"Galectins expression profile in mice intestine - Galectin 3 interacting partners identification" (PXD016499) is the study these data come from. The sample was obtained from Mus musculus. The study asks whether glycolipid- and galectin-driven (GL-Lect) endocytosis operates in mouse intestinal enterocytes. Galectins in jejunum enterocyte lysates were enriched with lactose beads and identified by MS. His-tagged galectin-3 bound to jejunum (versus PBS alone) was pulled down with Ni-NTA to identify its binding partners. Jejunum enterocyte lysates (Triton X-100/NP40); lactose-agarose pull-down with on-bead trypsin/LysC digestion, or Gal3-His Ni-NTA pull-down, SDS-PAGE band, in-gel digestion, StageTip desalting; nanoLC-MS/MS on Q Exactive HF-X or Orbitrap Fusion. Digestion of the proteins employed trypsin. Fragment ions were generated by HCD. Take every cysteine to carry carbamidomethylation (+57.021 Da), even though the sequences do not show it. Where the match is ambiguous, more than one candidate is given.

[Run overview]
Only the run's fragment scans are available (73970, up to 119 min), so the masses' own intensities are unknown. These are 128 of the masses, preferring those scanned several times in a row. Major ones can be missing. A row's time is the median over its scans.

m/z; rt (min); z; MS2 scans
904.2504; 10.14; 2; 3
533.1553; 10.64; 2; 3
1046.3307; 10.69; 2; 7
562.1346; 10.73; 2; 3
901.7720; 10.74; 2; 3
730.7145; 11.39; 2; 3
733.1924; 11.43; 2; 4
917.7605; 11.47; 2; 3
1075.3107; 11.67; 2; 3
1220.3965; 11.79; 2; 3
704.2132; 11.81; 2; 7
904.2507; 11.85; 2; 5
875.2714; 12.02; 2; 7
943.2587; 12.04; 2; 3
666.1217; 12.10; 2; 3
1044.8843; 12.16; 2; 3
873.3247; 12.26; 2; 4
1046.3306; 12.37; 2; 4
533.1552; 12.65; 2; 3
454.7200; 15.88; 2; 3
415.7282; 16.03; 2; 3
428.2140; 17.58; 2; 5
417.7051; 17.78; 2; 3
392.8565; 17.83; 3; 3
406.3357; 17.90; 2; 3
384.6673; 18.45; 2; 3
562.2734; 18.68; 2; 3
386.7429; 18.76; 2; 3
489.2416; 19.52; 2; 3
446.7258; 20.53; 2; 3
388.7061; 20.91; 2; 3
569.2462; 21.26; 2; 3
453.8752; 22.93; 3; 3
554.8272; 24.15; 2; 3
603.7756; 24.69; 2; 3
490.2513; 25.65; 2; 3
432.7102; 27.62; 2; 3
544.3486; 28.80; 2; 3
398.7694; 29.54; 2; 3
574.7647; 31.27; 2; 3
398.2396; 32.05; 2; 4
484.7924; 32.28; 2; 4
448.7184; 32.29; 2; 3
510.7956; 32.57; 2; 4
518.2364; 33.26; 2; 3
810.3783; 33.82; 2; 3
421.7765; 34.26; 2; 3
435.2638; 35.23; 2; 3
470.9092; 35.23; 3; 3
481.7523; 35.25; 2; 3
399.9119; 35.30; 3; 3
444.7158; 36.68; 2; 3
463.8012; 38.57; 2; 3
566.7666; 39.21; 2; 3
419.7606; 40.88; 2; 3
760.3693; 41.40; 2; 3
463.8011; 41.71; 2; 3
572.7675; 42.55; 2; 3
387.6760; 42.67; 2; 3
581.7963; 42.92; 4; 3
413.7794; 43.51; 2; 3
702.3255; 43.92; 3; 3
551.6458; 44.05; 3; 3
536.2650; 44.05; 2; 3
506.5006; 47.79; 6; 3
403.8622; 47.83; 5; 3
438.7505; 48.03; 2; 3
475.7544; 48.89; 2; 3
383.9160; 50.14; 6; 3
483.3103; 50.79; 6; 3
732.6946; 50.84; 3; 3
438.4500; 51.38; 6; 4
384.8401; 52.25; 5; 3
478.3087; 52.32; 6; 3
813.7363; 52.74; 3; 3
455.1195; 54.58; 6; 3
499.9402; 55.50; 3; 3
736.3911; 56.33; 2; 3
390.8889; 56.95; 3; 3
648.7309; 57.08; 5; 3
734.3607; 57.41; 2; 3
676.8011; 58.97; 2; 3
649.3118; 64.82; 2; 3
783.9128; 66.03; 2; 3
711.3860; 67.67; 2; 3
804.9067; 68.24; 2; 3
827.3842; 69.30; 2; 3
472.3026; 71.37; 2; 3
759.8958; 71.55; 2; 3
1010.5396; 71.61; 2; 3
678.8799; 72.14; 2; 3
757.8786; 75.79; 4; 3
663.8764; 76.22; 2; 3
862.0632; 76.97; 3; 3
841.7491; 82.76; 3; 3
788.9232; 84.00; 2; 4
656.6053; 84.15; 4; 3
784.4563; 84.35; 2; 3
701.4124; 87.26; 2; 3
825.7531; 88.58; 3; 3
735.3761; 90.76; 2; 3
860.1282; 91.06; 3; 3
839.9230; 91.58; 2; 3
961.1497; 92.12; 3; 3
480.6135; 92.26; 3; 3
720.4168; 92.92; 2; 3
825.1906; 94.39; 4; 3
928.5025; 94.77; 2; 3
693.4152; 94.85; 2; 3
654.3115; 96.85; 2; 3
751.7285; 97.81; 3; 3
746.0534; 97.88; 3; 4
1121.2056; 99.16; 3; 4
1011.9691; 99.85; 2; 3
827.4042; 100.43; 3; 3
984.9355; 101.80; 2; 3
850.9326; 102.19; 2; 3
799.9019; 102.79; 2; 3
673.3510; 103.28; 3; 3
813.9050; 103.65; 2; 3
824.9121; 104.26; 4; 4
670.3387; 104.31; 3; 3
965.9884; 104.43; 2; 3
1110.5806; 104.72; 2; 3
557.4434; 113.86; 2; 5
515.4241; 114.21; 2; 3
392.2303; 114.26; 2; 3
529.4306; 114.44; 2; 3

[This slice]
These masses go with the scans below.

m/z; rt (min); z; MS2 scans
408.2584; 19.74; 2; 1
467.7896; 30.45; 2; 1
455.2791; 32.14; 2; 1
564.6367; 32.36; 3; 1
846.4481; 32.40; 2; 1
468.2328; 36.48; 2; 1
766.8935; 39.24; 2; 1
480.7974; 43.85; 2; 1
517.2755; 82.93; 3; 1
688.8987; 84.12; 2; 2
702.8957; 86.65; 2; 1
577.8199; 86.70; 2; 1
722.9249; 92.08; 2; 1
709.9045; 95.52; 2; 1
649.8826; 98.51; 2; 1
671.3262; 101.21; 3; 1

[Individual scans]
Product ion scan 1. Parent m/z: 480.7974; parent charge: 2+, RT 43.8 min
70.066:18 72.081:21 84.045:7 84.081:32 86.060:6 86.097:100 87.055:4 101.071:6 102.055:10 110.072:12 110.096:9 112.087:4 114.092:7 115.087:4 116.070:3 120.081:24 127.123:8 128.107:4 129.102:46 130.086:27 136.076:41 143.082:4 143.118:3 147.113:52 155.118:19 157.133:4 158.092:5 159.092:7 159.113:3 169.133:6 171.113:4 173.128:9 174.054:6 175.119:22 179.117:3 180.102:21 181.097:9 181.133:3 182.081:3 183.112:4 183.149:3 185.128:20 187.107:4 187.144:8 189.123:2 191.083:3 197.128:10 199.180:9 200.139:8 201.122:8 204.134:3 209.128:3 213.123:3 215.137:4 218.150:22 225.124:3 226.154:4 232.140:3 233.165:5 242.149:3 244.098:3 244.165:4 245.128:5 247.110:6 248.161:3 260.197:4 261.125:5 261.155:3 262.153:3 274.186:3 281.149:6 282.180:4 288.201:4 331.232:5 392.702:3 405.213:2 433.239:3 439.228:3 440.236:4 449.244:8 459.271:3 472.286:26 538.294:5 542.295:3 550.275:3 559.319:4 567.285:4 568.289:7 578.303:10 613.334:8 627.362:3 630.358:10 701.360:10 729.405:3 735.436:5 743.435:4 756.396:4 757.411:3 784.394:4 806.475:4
Matches: {"(+26)-KAYGLALAK": 0.90}
Labelled peaks: 84.081 is Imm-K-NH3, 86.097 is Imm-L/I, 127.123 is a1, 129.102 is y1-H2O, 130.086 is y1-NH3, 136.076 is Imm-Y, 147.113 is y1, 155.118 is b1, 200.139 is y2-H2O, 201.122 is y2-NH3, 209.128 is b2-NH3, 218.150 is y2, 226.154 is b2, 242.149 is GLA internal, 331.232 is y3, 405.213 is AYGL internal, 472.286 is precursor-NH3++, 542.295 is b5-NH3, 559.319 is b5, 613.334 is b6-NH3, 630.358 is b6, 735.436 is y7, 743.435 is b7, 806.475 is y8

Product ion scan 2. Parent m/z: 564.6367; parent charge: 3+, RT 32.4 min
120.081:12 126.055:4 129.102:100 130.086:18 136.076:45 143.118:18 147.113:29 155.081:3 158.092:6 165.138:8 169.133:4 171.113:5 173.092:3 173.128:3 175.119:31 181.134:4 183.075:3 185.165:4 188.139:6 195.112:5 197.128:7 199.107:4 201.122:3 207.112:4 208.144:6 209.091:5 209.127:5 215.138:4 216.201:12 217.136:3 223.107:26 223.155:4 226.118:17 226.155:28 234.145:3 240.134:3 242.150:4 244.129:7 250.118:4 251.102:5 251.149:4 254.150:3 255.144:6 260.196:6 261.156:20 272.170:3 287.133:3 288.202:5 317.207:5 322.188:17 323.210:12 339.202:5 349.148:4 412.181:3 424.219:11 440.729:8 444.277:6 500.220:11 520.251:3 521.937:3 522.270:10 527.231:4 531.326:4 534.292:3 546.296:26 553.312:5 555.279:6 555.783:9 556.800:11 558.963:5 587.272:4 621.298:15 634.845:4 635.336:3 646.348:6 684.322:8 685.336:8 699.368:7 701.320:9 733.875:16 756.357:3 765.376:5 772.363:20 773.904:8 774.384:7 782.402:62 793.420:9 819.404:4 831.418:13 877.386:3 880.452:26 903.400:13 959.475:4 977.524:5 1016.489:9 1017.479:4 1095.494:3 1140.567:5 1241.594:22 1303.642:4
Matches: {"KPPKPQLMANYYNK": 0.99}
Labelled peaks: 129.102 is y1-H2O, 130.086 is y1-NH3, 136.076 is Imm-Y, 147.113 is y1, 208.144 is b2-H2O, 209.127 is b2-NH3, 226.155 is b2, 244.129 is y2-NH3, 261.156 is y2, 323.210 is b3, 339.202 is PQL internal, 349.148 is ANY internal, 424.219 is y3, 521.937 is y13+++, 531.326 is b5-NH3, 553.312 is b10++, 558.963 is precursor-NH3+++, 621.298 is y10++, 634.845 is b11++, 701.320 is y5, 733.875 is y12++, 772.363 is y6, 782.402 is y13++, 903.400 is y7, 1016.489 is y8, 1241.594 is y10

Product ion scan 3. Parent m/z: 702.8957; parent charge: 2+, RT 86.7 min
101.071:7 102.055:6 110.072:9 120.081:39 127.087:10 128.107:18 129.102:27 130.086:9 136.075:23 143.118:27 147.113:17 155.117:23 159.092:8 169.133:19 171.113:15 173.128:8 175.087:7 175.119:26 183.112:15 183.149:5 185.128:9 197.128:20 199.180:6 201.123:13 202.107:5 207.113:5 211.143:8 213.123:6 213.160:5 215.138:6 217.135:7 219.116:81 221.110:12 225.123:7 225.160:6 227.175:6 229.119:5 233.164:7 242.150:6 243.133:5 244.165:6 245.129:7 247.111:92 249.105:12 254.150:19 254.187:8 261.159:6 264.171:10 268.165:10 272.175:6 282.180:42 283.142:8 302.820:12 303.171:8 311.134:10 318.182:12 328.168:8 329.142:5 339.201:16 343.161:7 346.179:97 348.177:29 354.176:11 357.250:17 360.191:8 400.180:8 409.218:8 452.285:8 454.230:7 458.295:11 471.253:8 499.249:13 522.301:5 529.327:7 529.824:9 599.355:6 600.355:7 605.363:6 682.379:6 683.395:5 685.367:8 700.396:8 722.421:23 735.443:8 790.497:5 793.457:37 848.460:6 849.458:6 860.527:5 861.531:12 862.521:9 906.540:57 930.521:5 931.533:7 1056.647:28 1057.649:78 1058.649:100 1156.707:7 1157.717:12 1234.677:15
Matches: {"AVS(fo)NVIASLIYAR": 0.85, "something unlisted": 0.15}
Labelled peaks: 136.075 is Imm-Y, 143.118 is a2, 171.113 is b2, 175.119 is y1, 400.180 is b4, 409.218 is y3, 471.253 is a5, 499.249 is b5, 522.301 is y4, 722.421 is y6, 793.457 is y7, 906.540 is y8, 1234.677 is y11

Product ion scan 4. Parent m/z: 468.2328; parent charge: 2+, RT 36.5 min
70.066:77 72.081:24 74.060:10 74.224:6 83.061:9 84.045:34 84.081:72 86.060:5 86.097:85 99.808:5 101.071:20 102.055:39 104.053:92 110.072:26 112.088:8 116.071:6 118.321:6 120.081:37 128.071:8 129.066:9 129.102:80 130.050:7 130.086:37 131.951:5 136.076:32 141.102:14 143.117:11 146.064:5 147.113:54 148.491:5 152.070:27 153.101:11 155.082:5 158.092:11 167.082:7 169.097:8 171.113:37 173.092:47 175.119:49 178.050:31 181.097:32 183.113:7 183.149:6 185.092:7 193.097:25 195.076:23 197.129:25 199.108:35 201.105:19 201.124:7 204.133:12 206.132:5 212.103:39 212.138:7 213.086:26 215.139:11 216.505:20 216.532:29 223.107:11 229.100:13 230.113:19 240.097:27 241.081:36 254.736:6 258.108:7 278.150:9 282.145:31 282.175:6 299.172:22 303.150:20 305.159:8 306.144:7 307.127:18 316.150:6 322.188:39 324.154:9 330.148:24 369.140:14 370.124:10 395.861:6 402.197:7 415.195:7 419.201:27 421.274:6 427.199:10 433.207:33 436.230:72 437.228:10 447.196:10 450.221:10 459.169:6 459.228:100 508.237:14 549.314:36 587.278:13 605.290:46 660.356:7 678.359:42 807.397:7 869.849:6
Matches: {"QEEINFR": 0.99}
Labelled peaks: 84.045 is Imm-E-H2O, 86.097 is Imm-L/I, 101.071 is a1, 102.055 is Imm-E, 112.088 is Imm-R-NH3, 120.081 is Imm-F, 158.092 is y1-NH3, 175.119 is y1, 230.113 is a2, 240.097 is b2-H2O, 241.081 is b2-NH3, 258.108 is b2, 305.159 is y2-NH3, 322.188 is y2, 369.140 is b3-H2O, 370.124 is b3-NH3, 419.201 is y3-NH3, 436.230 is y3, 459.228 is precursor-H2O++, 549.314 is y4, 678.359 is y5, 807.397 is y6

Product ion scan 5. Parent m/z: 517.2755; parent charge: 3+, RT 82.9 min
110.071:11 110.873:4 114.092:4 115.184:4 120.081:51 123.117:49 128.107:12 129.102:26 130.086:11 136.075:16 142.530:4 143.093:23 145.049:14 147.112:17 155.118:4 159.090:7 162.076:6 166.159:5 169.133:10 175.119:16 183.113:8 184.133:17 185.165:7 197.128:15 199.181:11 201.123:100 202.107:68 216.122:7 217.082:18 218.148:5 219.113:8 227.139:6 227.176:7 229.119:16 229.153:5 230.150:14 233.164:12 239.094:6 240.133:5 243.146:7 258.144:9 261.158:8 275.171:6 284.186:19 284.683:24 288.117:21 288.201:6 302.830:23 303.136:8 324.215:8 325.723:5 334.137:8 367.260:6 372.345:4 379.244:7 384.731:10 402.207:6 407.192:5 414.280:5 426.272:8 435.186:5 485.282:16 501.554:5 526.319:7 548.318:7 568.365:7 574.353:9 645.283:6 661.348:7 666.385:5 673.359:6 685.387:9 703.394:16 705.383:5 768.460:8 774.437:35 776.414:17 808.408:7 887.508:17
Matches: {"DLTDAFLAEVEKAK": 0.99}
Labelled peaks: 120.081 is Imm-F, 129.102 is y1-H2O, 130.086 is y1-NH3, 147.112 is y1, 201.123 is a2, 218.148 is y2, 229.119 is b2, 288.117 is TDA internal, 334.137 is DAF internal, 435.186 is TDAF internal, 574.353 is y5, 645.283 is b6-H2O, 661.348 is y12++, 685.387 is y6-H2O, 703.394 is y6, 774.437 is y7, 887.508 is y8

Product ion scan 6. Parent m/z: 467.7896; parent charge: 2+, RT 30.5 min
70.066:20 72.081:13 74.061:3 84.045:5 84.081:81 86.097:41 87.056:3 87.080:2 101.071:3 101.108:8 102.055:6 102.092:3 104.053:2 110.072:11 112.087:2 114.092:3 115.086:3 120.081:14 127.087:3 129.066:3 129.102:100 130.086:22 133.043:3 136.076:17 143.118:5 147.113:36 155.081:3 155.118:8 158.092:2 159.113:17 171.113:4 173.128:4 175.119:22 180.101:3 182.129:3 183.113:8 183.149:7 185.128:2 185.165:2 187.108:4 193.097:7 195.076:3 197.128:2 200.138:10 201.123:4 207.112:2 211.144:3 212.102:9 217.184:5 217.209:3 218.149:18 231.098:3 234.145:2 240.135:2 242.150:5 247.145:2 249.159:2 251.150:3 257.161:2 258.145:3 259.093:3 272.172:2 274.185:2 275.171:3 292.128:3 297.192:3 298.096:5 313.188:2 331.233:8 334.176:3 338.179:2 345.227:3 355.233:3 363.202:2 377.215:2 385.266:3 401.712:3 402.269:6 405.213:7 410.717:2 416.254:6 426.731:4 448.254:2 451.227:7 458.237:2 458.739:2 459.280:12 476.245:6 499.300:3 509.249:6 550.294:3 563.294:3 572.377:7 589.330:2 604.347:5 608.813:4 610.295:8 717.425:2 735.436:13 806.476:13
Relative to scan 1, this peptide measures about 26.02 Da lighter. Recurring here: scan 1's y1, y2, y3, y7 and y8. Shifted by that mass: scan 1's b2 to 200.138, b6 to 604.347, b7 to 717.425.
Matches: {"KAYGLALAK": 0.99}
Labelled peaks: 84.081 is Imm-K-NH3, 86.097 is Imm-L/I, 101.108 is a1, 129.102 is y1-H2O, 130.086 is y1-NH3, 136.076 is Imm-Y, 147.113 is y1, 182.129 is b2-H2O, 183.113 is b2-NH3, 200.138 is b2, 201.123 is y2-NH3, 218.149 is y2, 242.150 is GLA internal, 292.128 is AYG internal, 331.233 is y3, 334.176 is YGL internal, 355.233 is GLAL internal, 363.202 is b3, 402.269 is y4, 405.213 is AYGL internal, 459.280 is precursor-NH3++, 572.377 is y6, 604.347 is b6, 717.425 is b7, 735.436 is y7, 806.476 is y8

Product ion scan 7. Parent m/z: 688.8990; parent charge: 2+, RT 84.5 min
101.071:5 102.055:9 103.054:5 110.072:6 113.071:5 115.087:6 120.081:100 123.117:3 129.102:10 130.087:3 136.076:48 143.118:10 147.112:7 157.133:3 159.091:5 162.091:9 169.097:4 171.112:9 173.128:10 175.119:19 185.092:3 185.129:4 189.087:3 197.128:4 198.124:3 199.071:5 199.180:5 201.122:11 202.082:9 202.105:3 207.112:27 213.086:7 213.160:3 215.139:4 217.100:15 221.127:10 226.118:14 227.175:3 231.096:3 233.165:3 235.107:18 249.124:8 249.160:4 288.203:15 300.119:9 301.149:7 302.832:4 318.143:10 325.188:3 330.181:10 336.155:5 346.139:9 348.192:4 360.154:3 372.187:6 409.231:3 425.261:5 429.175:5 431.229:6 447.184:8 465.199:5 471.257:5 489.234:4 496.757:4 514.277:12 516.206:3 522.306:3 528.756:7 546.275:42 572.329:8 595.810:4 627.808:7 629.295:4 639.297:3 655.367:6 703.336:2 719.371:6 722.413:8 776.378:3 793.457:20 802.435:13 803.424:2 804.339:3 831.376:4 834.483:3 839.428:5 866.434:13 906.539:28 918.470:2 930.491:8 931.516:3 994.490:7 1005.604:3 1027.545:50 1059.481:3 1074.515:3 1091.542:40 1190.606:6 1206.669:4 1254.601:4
Relative to scan 3, this peptide measures about 27.99 Da lighter. Recurring here: scan 3's b2, y1, y4, y6, y7 and y8. Moved by the same mass: that scan's b4 to 372.187, b5 to 471.257, y11 to 1206.669.
Matches: {"AVSNVIASLIYAR": 0.99}
Labelled peaks: 136.076 is Imm-Y, 143.118 is a2, 171.112 is b2, 175.119 is y1, 372.187 is b4, 471.257 is b5, 522.306 is y4, 655.367 is b7, 722.413 is y6, 793.457 is y7, 906.539 is y8, 1005.604 is y9, 1206.669 is y11
Further peaks fit a co-eluting peptide: FSETFSLYPQFM(ox)FHLR (3+), giving 235.107 is b2, 288.203 is y2, 425.261 is y3, 465.199 is b4, 572.329 is y4, 866.434 is y6, 994.490 is y7, 1091.542 is y8, 1254.601 is y9

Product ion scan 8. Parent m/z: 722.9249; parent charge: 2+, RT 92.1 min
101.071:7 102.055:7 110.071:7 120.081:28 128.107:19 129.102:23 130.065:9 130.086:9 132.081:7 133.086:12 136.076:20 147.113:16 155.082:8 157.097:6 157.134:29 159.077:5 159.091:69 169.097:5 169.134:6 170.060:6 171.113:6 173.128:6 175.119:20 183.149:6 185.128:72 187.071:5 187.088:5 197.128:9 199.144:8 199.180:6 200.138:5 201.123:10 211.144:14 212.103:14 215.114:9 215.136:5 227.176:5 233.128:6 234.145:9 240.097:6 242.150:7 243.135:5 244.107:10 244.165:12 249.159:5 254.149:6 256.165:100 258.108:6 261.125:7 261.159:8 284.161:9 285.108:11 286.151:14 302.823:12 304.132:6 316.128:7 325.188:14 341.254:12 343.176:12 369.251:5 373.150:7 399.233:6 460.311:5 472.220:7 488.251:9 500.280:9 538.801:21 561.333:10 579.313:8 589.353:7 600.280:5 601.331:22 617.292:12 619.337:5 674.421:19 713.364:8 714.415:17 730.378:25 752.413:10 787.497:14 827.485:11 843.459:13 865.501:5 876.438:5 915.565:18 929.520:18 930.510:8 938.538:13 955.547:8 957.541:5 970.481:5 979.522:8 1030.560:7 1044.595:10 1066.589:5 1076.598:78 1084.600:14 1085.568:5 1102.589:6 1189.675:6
Matches: {"LAALPNIYELISK": 0.99}
Labelled peaks: 102.055 is Imm-E, 129.102 is y1-H2O, 130.086 is y1-NH3, 136.076 is Imm-Y, 147.113 is y1, 157.134 is a2, 185.128 is b2, 234.145 is y2, 256.165 is b3, 325.188 is LPN internal, 341.254 is a4, 369.251 is b4, 460.311 is y4, 488.251 is PNIY internal, 538.801 is y9++, 589.353 is y5, 617.292 is PNIYE internal, 714.415 is precursor-NH3++, 730.378 is PNIYEL internal, 752.413 is y6, 865.501 is y7, 1076.598 is y9, 1189.675 is y10

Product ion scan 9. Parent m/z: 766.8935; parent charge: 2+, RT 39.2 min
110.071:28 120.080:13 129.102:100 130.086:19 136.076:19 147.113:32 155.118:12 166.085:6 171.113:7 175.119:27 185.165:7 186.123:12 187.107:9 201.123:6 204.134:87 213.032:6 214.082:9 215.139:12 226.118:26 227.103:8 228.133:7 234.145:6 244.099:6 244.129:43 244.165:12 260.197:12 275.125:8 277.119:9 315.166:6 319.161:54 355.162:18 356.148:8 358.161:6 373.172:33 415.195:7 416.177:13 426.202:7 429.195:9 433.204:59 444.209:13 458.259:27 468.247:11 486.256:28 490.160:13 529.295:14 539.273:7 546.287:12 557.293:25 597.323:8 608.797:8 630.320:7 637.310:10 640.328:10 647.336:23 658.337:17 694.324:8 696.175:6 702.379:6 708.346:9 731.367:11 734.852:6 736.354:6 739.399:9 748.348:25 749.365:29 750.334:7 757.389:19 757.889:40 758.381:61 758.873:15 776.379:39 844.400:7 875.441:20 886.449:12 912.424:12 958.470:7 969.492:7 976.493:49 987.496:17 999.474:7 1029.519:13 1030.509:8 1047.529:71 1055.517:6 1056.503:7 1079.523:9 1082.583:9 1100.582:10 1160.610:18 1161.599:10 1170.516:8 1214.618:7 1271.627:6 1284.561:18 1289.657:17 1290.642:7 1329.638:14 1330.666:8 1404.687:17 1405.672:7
Matches: {"KAVEEMNGKDLNGK": 0.60, "KAVEEMNGKLDNGK": 0.30}
Labelled peaks (best match): 129.102 is y1-H2O, 130.086 is y1-NH3, 147.113 is y1, 186.123 is y2-H2O, 187.107 is y2-NH3, 204.134 is y2, 358.161 is VEE internal, 415.195 is NGKD internal, 429.195 is AVEE internal, 529.295 is a5, 539.273 is b5-H2O, 546.287 is y5, 557.293 is b5, 608.797 is y11-H2O++, 694.324 is y13-NH3++, 757.889 is precursor-H2O++, 758.381 is precursor-NH3++, 958.470 is y9-H2O, 969.492 is b9-H2O, 976.493 is y9, 987.496 is b9, 1329.638 is b12, 1404.687 is y13

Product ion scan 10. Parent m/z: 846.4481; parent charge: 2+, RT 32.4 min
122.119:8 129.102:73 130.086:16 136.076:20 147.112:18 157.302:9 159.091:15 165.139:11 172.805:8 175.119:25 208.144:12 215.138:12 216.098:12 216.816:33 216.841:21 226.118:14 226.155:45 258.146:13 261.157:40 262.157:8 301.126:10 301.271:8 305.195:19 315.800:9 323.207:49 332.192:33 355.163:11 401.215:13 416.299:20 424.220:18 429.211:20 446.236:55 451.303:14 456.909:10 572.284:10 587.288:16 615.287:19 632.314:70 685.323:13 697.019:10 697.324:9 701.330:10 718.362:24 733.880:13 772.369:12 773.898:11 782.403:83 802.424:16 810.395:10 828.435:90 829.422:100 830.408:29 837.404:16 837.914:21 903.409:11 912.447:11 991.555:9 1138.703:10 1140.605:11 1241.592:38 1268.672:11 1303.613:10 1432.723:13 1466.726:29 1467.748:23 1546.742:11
Same neutral mass as scan 2, in a different charge state and at about the same time. The peaks in common include scan 2's y2, y3, y5, y6, y7, y10, y12++ and y13++.
Matches: {"KPPKPQLMANYYNK": 0.99}
Labelled peaks: 129.102 is y1-H2O, 130.086 is y1-NH3, 136.076 is Imm-Y, 147.112 is y1, 208.144 is b2-H2O, 226.155 is b2, 261.157 is y2, 305.195 is b3-H2O, 323.207 is b3, 424.220 is y3, 451.303 is b4, 587.288 is y4, 701.330 is y5, 733.880 is y12++, 772.369 is y6, 773.898 is y13-NH3++, 782.403 is y13++, 903.409 is y7, 1241.592 is y10, 1268.672 is b11, 1466.726 is y12, 1546.742 is y13-NH3

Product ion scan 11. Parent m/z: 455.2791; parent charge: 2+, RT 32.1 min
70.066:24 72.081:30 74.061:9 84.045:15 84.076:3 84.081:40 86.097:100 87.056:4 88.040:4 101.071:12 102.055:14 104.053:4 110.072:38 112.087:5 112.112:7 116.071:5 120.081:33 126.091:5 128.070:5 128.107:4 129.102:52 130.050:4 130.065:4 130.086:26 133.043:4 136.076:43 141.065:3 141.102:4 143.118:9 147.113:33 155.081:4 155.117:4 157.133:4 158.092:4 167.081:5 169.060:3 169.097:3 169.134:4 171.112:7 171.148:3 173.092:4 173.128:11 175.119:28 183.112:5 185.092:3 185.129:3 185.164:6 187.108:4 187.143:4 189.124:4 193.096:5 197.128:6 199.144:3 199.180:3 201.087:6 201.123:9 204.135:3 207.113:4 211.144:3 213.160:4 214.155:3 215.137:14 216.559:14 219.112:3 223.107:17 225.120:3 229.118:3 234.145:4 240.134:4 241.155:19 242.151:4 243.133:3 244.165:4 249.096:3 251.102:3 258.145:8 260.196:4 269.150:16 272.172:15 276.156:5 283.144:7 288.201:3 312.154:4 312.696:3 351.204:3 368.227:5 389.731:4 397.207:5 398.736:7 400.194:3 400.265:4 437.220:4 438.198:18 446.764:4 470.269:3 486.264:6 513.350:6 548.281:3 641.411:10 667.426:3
Matches: {"(+26)-LEQLKPR": 0.50, "something unlisted": 0.50}
Labelled peaks: 70.066 is Imm-P, 84.045 is Imm-E-H2O, 84.081 is Imm-K-NH3, 86.097 is Imm-L/I, 101.071 is Imm-Q, 102.055 is Imm-E, 112.087 is Imm-R-NH3, 112.112 is a1, 158.092 is y1-NH3, 175.119 is y1, 241.155 is a2, 269.150 is b2, 272.172 is y2, 312.696 is y5-NH3++, 368.227 is b6++, 397.207 is b3, 400.265 is y3, 446.764 is precursor-NH3++, 513.350 is y4, 641.411 is y5

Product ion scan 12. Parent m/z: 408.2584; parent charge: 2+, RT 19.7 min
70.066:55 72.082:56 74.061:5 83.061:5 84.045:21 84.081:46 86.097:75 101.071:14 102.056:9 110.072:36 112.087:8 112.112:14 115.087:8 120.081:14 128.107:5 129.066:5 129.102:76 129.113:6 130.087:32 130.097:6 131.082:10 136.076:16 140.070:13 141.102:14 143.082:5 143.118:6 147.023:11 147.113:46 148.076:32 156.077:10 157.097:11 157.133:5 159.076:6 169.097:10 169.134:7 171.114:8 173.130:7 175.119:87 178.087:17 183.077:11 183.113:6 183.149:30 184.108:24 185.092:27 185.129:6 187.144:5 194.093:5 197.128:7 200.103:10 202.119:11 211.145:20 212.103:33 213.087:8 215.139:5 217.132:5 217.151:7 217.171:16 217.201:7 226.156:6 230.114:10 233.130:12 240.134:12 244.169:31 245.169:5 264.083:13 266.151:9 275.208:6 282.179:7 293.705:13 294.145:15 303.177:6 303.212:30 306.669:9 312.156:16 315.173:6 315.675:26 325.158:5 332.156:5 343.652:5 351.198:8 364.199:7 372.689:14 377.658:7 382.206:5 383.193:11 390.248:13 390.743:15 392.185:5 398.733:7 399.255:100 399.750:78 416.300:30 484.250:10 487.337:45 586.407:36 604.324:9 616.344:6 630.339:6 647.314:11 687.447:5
Matches: {"QTVALKR": 0.99}
Labelled peaks: 72.082 is Imm-V, 74.061 is Imm-T, 84.045 is Imm-Q-NH3, 84.081 is Imm-K-NH3, 86.097 is Imm-L/I, 101.071 is a1, 112.087 is Imm-R-NH3, 129.113 is Imm-R, 143.118 is VA-CO internal, 157.133 is AL-CO internal, 171.114 is VA internal, 175.119 is y1, 185.129 is AL internal, 202.119 is a2, 212.103 is b2-H2O, 213.087 is b2-NH3, 230.114 is b2, 244.169 is y4++, 293.705 is y5++, 303.212 is y2, 312.156 is b3-NH3, 382.206 is b4-H2O, 383.193 is b4-NH3, 399.255 is precursor-H2O++, 399.750 is precursor-NH3++, 416.300 is y3, 487.337 is y4, 586.407 is y5, 687.447 is y6

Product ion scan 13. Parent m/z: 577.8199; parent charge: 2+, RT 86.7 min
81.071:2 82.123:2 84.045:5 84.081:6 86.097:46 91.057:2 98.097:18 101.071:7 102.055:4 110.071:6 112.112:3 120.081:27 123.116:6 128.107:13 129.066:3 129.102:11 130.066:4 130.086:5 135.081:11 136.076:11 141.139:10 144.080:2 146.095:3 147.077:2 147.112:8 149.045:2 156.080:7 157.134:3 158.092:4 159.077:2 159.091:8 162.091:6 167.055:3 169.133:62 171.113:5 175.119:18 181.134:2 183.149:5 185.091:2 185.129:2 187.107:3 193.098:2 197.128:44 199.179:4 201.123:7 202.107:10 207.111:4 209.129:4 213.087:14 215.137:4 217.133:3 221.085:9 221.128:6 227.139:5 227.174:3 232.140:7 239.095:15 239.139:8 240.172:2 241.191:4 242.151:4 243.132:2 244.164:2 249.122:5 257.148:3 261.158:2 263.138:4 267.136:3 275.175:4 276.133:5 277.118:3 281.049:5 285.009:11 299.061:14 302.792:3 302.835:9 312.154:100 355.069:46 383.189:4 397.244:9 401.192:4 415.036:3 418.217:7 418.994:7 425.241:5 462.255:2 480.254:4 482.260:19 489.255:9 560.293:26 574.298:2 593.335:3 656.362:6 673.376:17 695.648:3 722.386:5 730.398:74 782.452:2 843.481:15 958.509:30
Matches: {"(+26)-VADIGLAAWGR": 0.90}
Labelled peaks: 86.097 is Imm-L/I, 98.097 is a1, 157.134 is LA-CO internal, 158.092 is y1-NH3, 159.091 is Imm-W, 169.133 is a2, 171.113 is IG internal, 175.119 is y1, 185.129 is LA internal, 197.128 is b2, 232.140 is y2, 242.151 is GLA internal, 312.154 is b3, 397.244 is a4, 401.192 is y3-NH3, 418.217 is y3, 425.241 is b4, 482.260 is b5, 489.255 is y4, 560.293 is y5, 673.376 is y6, 730.398 is y7, 843.481 is y8, 958.509 is y9

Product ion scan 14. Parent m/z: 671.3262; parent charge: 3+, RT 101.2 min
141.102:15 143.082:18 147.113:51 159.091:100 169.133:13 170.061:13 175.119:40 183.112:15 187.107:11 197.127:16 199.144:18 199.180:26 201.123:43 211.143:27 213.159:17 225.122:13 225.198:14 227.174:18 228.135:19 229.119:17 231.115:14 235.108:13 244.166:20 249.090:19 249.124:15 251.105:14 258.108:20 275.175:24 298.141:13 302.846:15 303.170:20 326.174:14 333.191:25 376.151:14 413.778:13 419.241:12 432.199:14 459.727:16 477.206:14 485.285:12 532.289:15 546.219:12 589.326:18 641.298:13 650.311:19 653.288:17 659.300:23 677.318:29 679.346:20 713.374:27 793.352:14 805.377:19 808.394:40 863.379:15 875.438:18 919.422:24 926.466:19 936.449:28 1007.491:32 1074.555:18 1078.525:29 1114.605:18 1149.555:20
Matches: {"TM(ox)LDSLWAAAQEFQAWK": 0.99}
Labelled peaks: 147.113 is y1, 159.091 is Imm-W, 249.090 is b2, 333.191 is y2, 376.151 is M(ox)LD internal, 459.727 is y7-H2O++, 477.206 is b4, 532.289 is y4, 546.219 is b5-H2O, 659.300 is b6-H2O, 677.318 is b6, 679.346 is y5, 808.394 is y6, 919.422 is y7-NH3, 936.449 is y7, 1007.491 is y8, 1078.525 is y9, 1149.555 is y10

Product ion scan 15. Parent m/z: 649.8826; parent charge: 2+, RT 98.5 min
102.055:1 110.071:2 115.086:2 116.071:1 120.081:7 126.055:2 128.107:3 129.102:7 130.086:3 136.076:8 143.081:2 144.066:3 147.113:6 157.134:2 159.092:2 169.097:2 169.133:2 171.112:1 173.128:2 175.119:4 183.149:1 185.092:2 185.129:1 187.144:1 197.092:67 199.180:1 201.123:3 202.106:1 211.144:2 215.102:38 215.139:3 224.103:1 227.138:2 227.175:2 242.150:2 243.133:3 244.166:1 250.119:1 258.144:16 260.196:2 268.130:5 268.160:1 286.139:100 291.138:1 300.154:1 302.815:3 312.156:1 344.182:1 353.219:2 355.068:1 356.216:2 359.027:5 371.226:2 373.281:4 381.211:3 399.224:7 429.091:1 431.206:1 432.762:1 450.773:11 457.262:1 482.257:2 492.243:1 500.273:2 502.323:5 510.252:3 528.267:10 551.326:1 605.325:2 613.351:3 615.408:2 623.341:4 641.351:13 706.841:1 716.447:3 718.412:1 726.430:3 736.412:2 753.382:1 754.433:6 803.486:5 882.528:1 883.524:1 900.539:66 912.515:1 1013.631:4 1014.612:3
Matches: {"(ac)-TAALPSTLELLK": 0.99}
Labelled peaks: 102.055 is Imm-E, 115.086 is AA-CO internal, 116.071 is a1, 129.102 is y1-H2O, 130.086 is y1-NH3, 143.081 is AA internal, 144.066 is b1, 147.113 is y1, 157.134 is AL-CO internal, 183.149 is LP-CO internal, 185.092 is PS internal, 185.129 is AL internal, 187.144 is TL-CO internal, 197.092 is b2-H2O, 199.180 is LL-CO internal, 211.144 is LP internal, 215.102 is b2, 215.139 is TL internal, 227.175 is LL internal, 243.133 is LE internal, 258.144 is a3, 260.196 is y2, 268.130 is b3-H2O, 286.139 is b3, 344.182 is TLE internal, 353.219 is AALP internal, 356.216 is LEL internal, 371.226 is a4, 373.281 is y3, 381.211 is b4-H2O, 399.224 is b4, 450.773 is y8++, 457.262 is TLEL internal, 502.323 is y4, 528.267 is PSTLE internal, 615.408 is y5, 641.351 is PSTLEL internal, 716.447 is y6, 803.486 is y7, 882.528 is y8-H2O, 900.539 is y8, 1013.631 is y9

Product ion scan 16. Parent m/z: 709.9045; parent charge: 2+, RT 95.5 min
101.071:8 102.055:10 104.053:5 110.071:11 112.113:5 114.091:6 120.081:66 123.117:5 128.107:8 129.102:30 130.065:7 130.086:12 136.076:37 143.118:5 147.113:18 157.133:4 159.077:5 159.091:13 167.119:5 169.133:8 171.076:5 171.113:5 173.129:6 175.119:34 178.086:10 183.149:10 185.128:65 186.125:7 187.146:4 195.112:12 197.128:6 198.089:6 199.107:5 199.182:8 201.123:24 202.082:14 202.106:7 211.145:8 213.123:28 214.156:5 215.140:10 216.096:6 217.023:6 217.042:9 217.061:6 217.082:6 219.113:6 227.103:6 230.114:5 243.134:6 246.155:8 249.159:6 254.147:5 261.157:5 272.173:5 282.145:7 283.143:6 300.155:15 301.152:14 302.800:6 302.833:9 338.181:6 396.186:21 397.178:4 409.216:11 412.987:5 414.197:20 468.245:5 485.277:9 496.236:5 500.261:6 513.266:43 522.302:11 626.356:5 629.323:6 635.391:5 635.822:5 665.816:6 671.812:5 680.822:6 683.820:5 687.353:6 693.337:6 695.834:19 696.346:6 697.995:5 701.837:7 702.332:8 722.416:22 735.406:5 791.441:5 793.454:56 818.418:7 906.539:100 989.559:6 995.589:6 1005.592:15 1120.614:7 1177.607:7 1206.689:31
Against scan 7, the neutral mass is about 42.01 Da heavier. The peaks in common include that scan's y1, y4, y6, y7, y8 and y11. Shifted by that mass: scan 7's b2 to 213.123, b4 to 414.197, b5 to 513.266.
Matches: {"(ac)-AVSNVIASLIYAR": 0.85, "something unlisted": 0.15}
Labelled peaks: 136.076 is Imm-Y, 159.077 is AS internal, 173.129 is SL-CO internal, 175.119 is y1, 185.128 is a2, 195.112 is b2-H2O, 201.123 is SL internal, 202.082 is SN internal, 213.123 is b2, 246.155 is y2, 282.145 is b3-H2O, 300.155 is b3, 301.152 is VSN internal, 396.186 is b4-H2O, 409.216 is y3, 414.197 is b4, 496.236 is b5-NH3, 513.266 is b5, 522.302 is y4, 626.356 is b6, 635.391 is y5, 722.416 is y6, 793.454 is y7, 906.539 is y8, 1206.689 is y11

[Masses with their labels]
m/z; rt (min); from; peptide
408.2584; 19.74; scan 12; QTVALKR
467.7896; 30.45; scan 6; KAYGLALAK
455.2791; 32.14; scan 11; (+26)-LEQLKPR (uncertain)
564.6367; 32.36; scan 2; KPPKPQLMANYYNK
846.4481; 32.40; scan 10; KPPKPQLMANYYNK
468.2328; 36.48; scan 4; QEEINFR
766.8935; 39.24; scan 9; KAVEEMNGKDLNGK (uncertain)
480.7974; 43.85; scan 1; (+26)-KAYGLALAK
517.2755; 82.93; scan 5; DLTDAFLAEVEKAK
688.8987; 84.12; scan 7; AVSNVIASLIYAR
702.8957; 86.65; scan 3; AVS(fo)NVIASLIYAR
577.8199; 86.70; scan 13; (+26)-VADIGLAAWGR
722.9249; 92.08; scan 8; LAALPNIYELISK
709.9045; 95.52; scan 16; (ac)-AVSNVIASLIYAR
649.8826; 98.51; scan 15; (ac)-TAALPSTLELLK
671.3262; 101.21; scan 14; TM(ox)LDSLWAAAQEFQAWK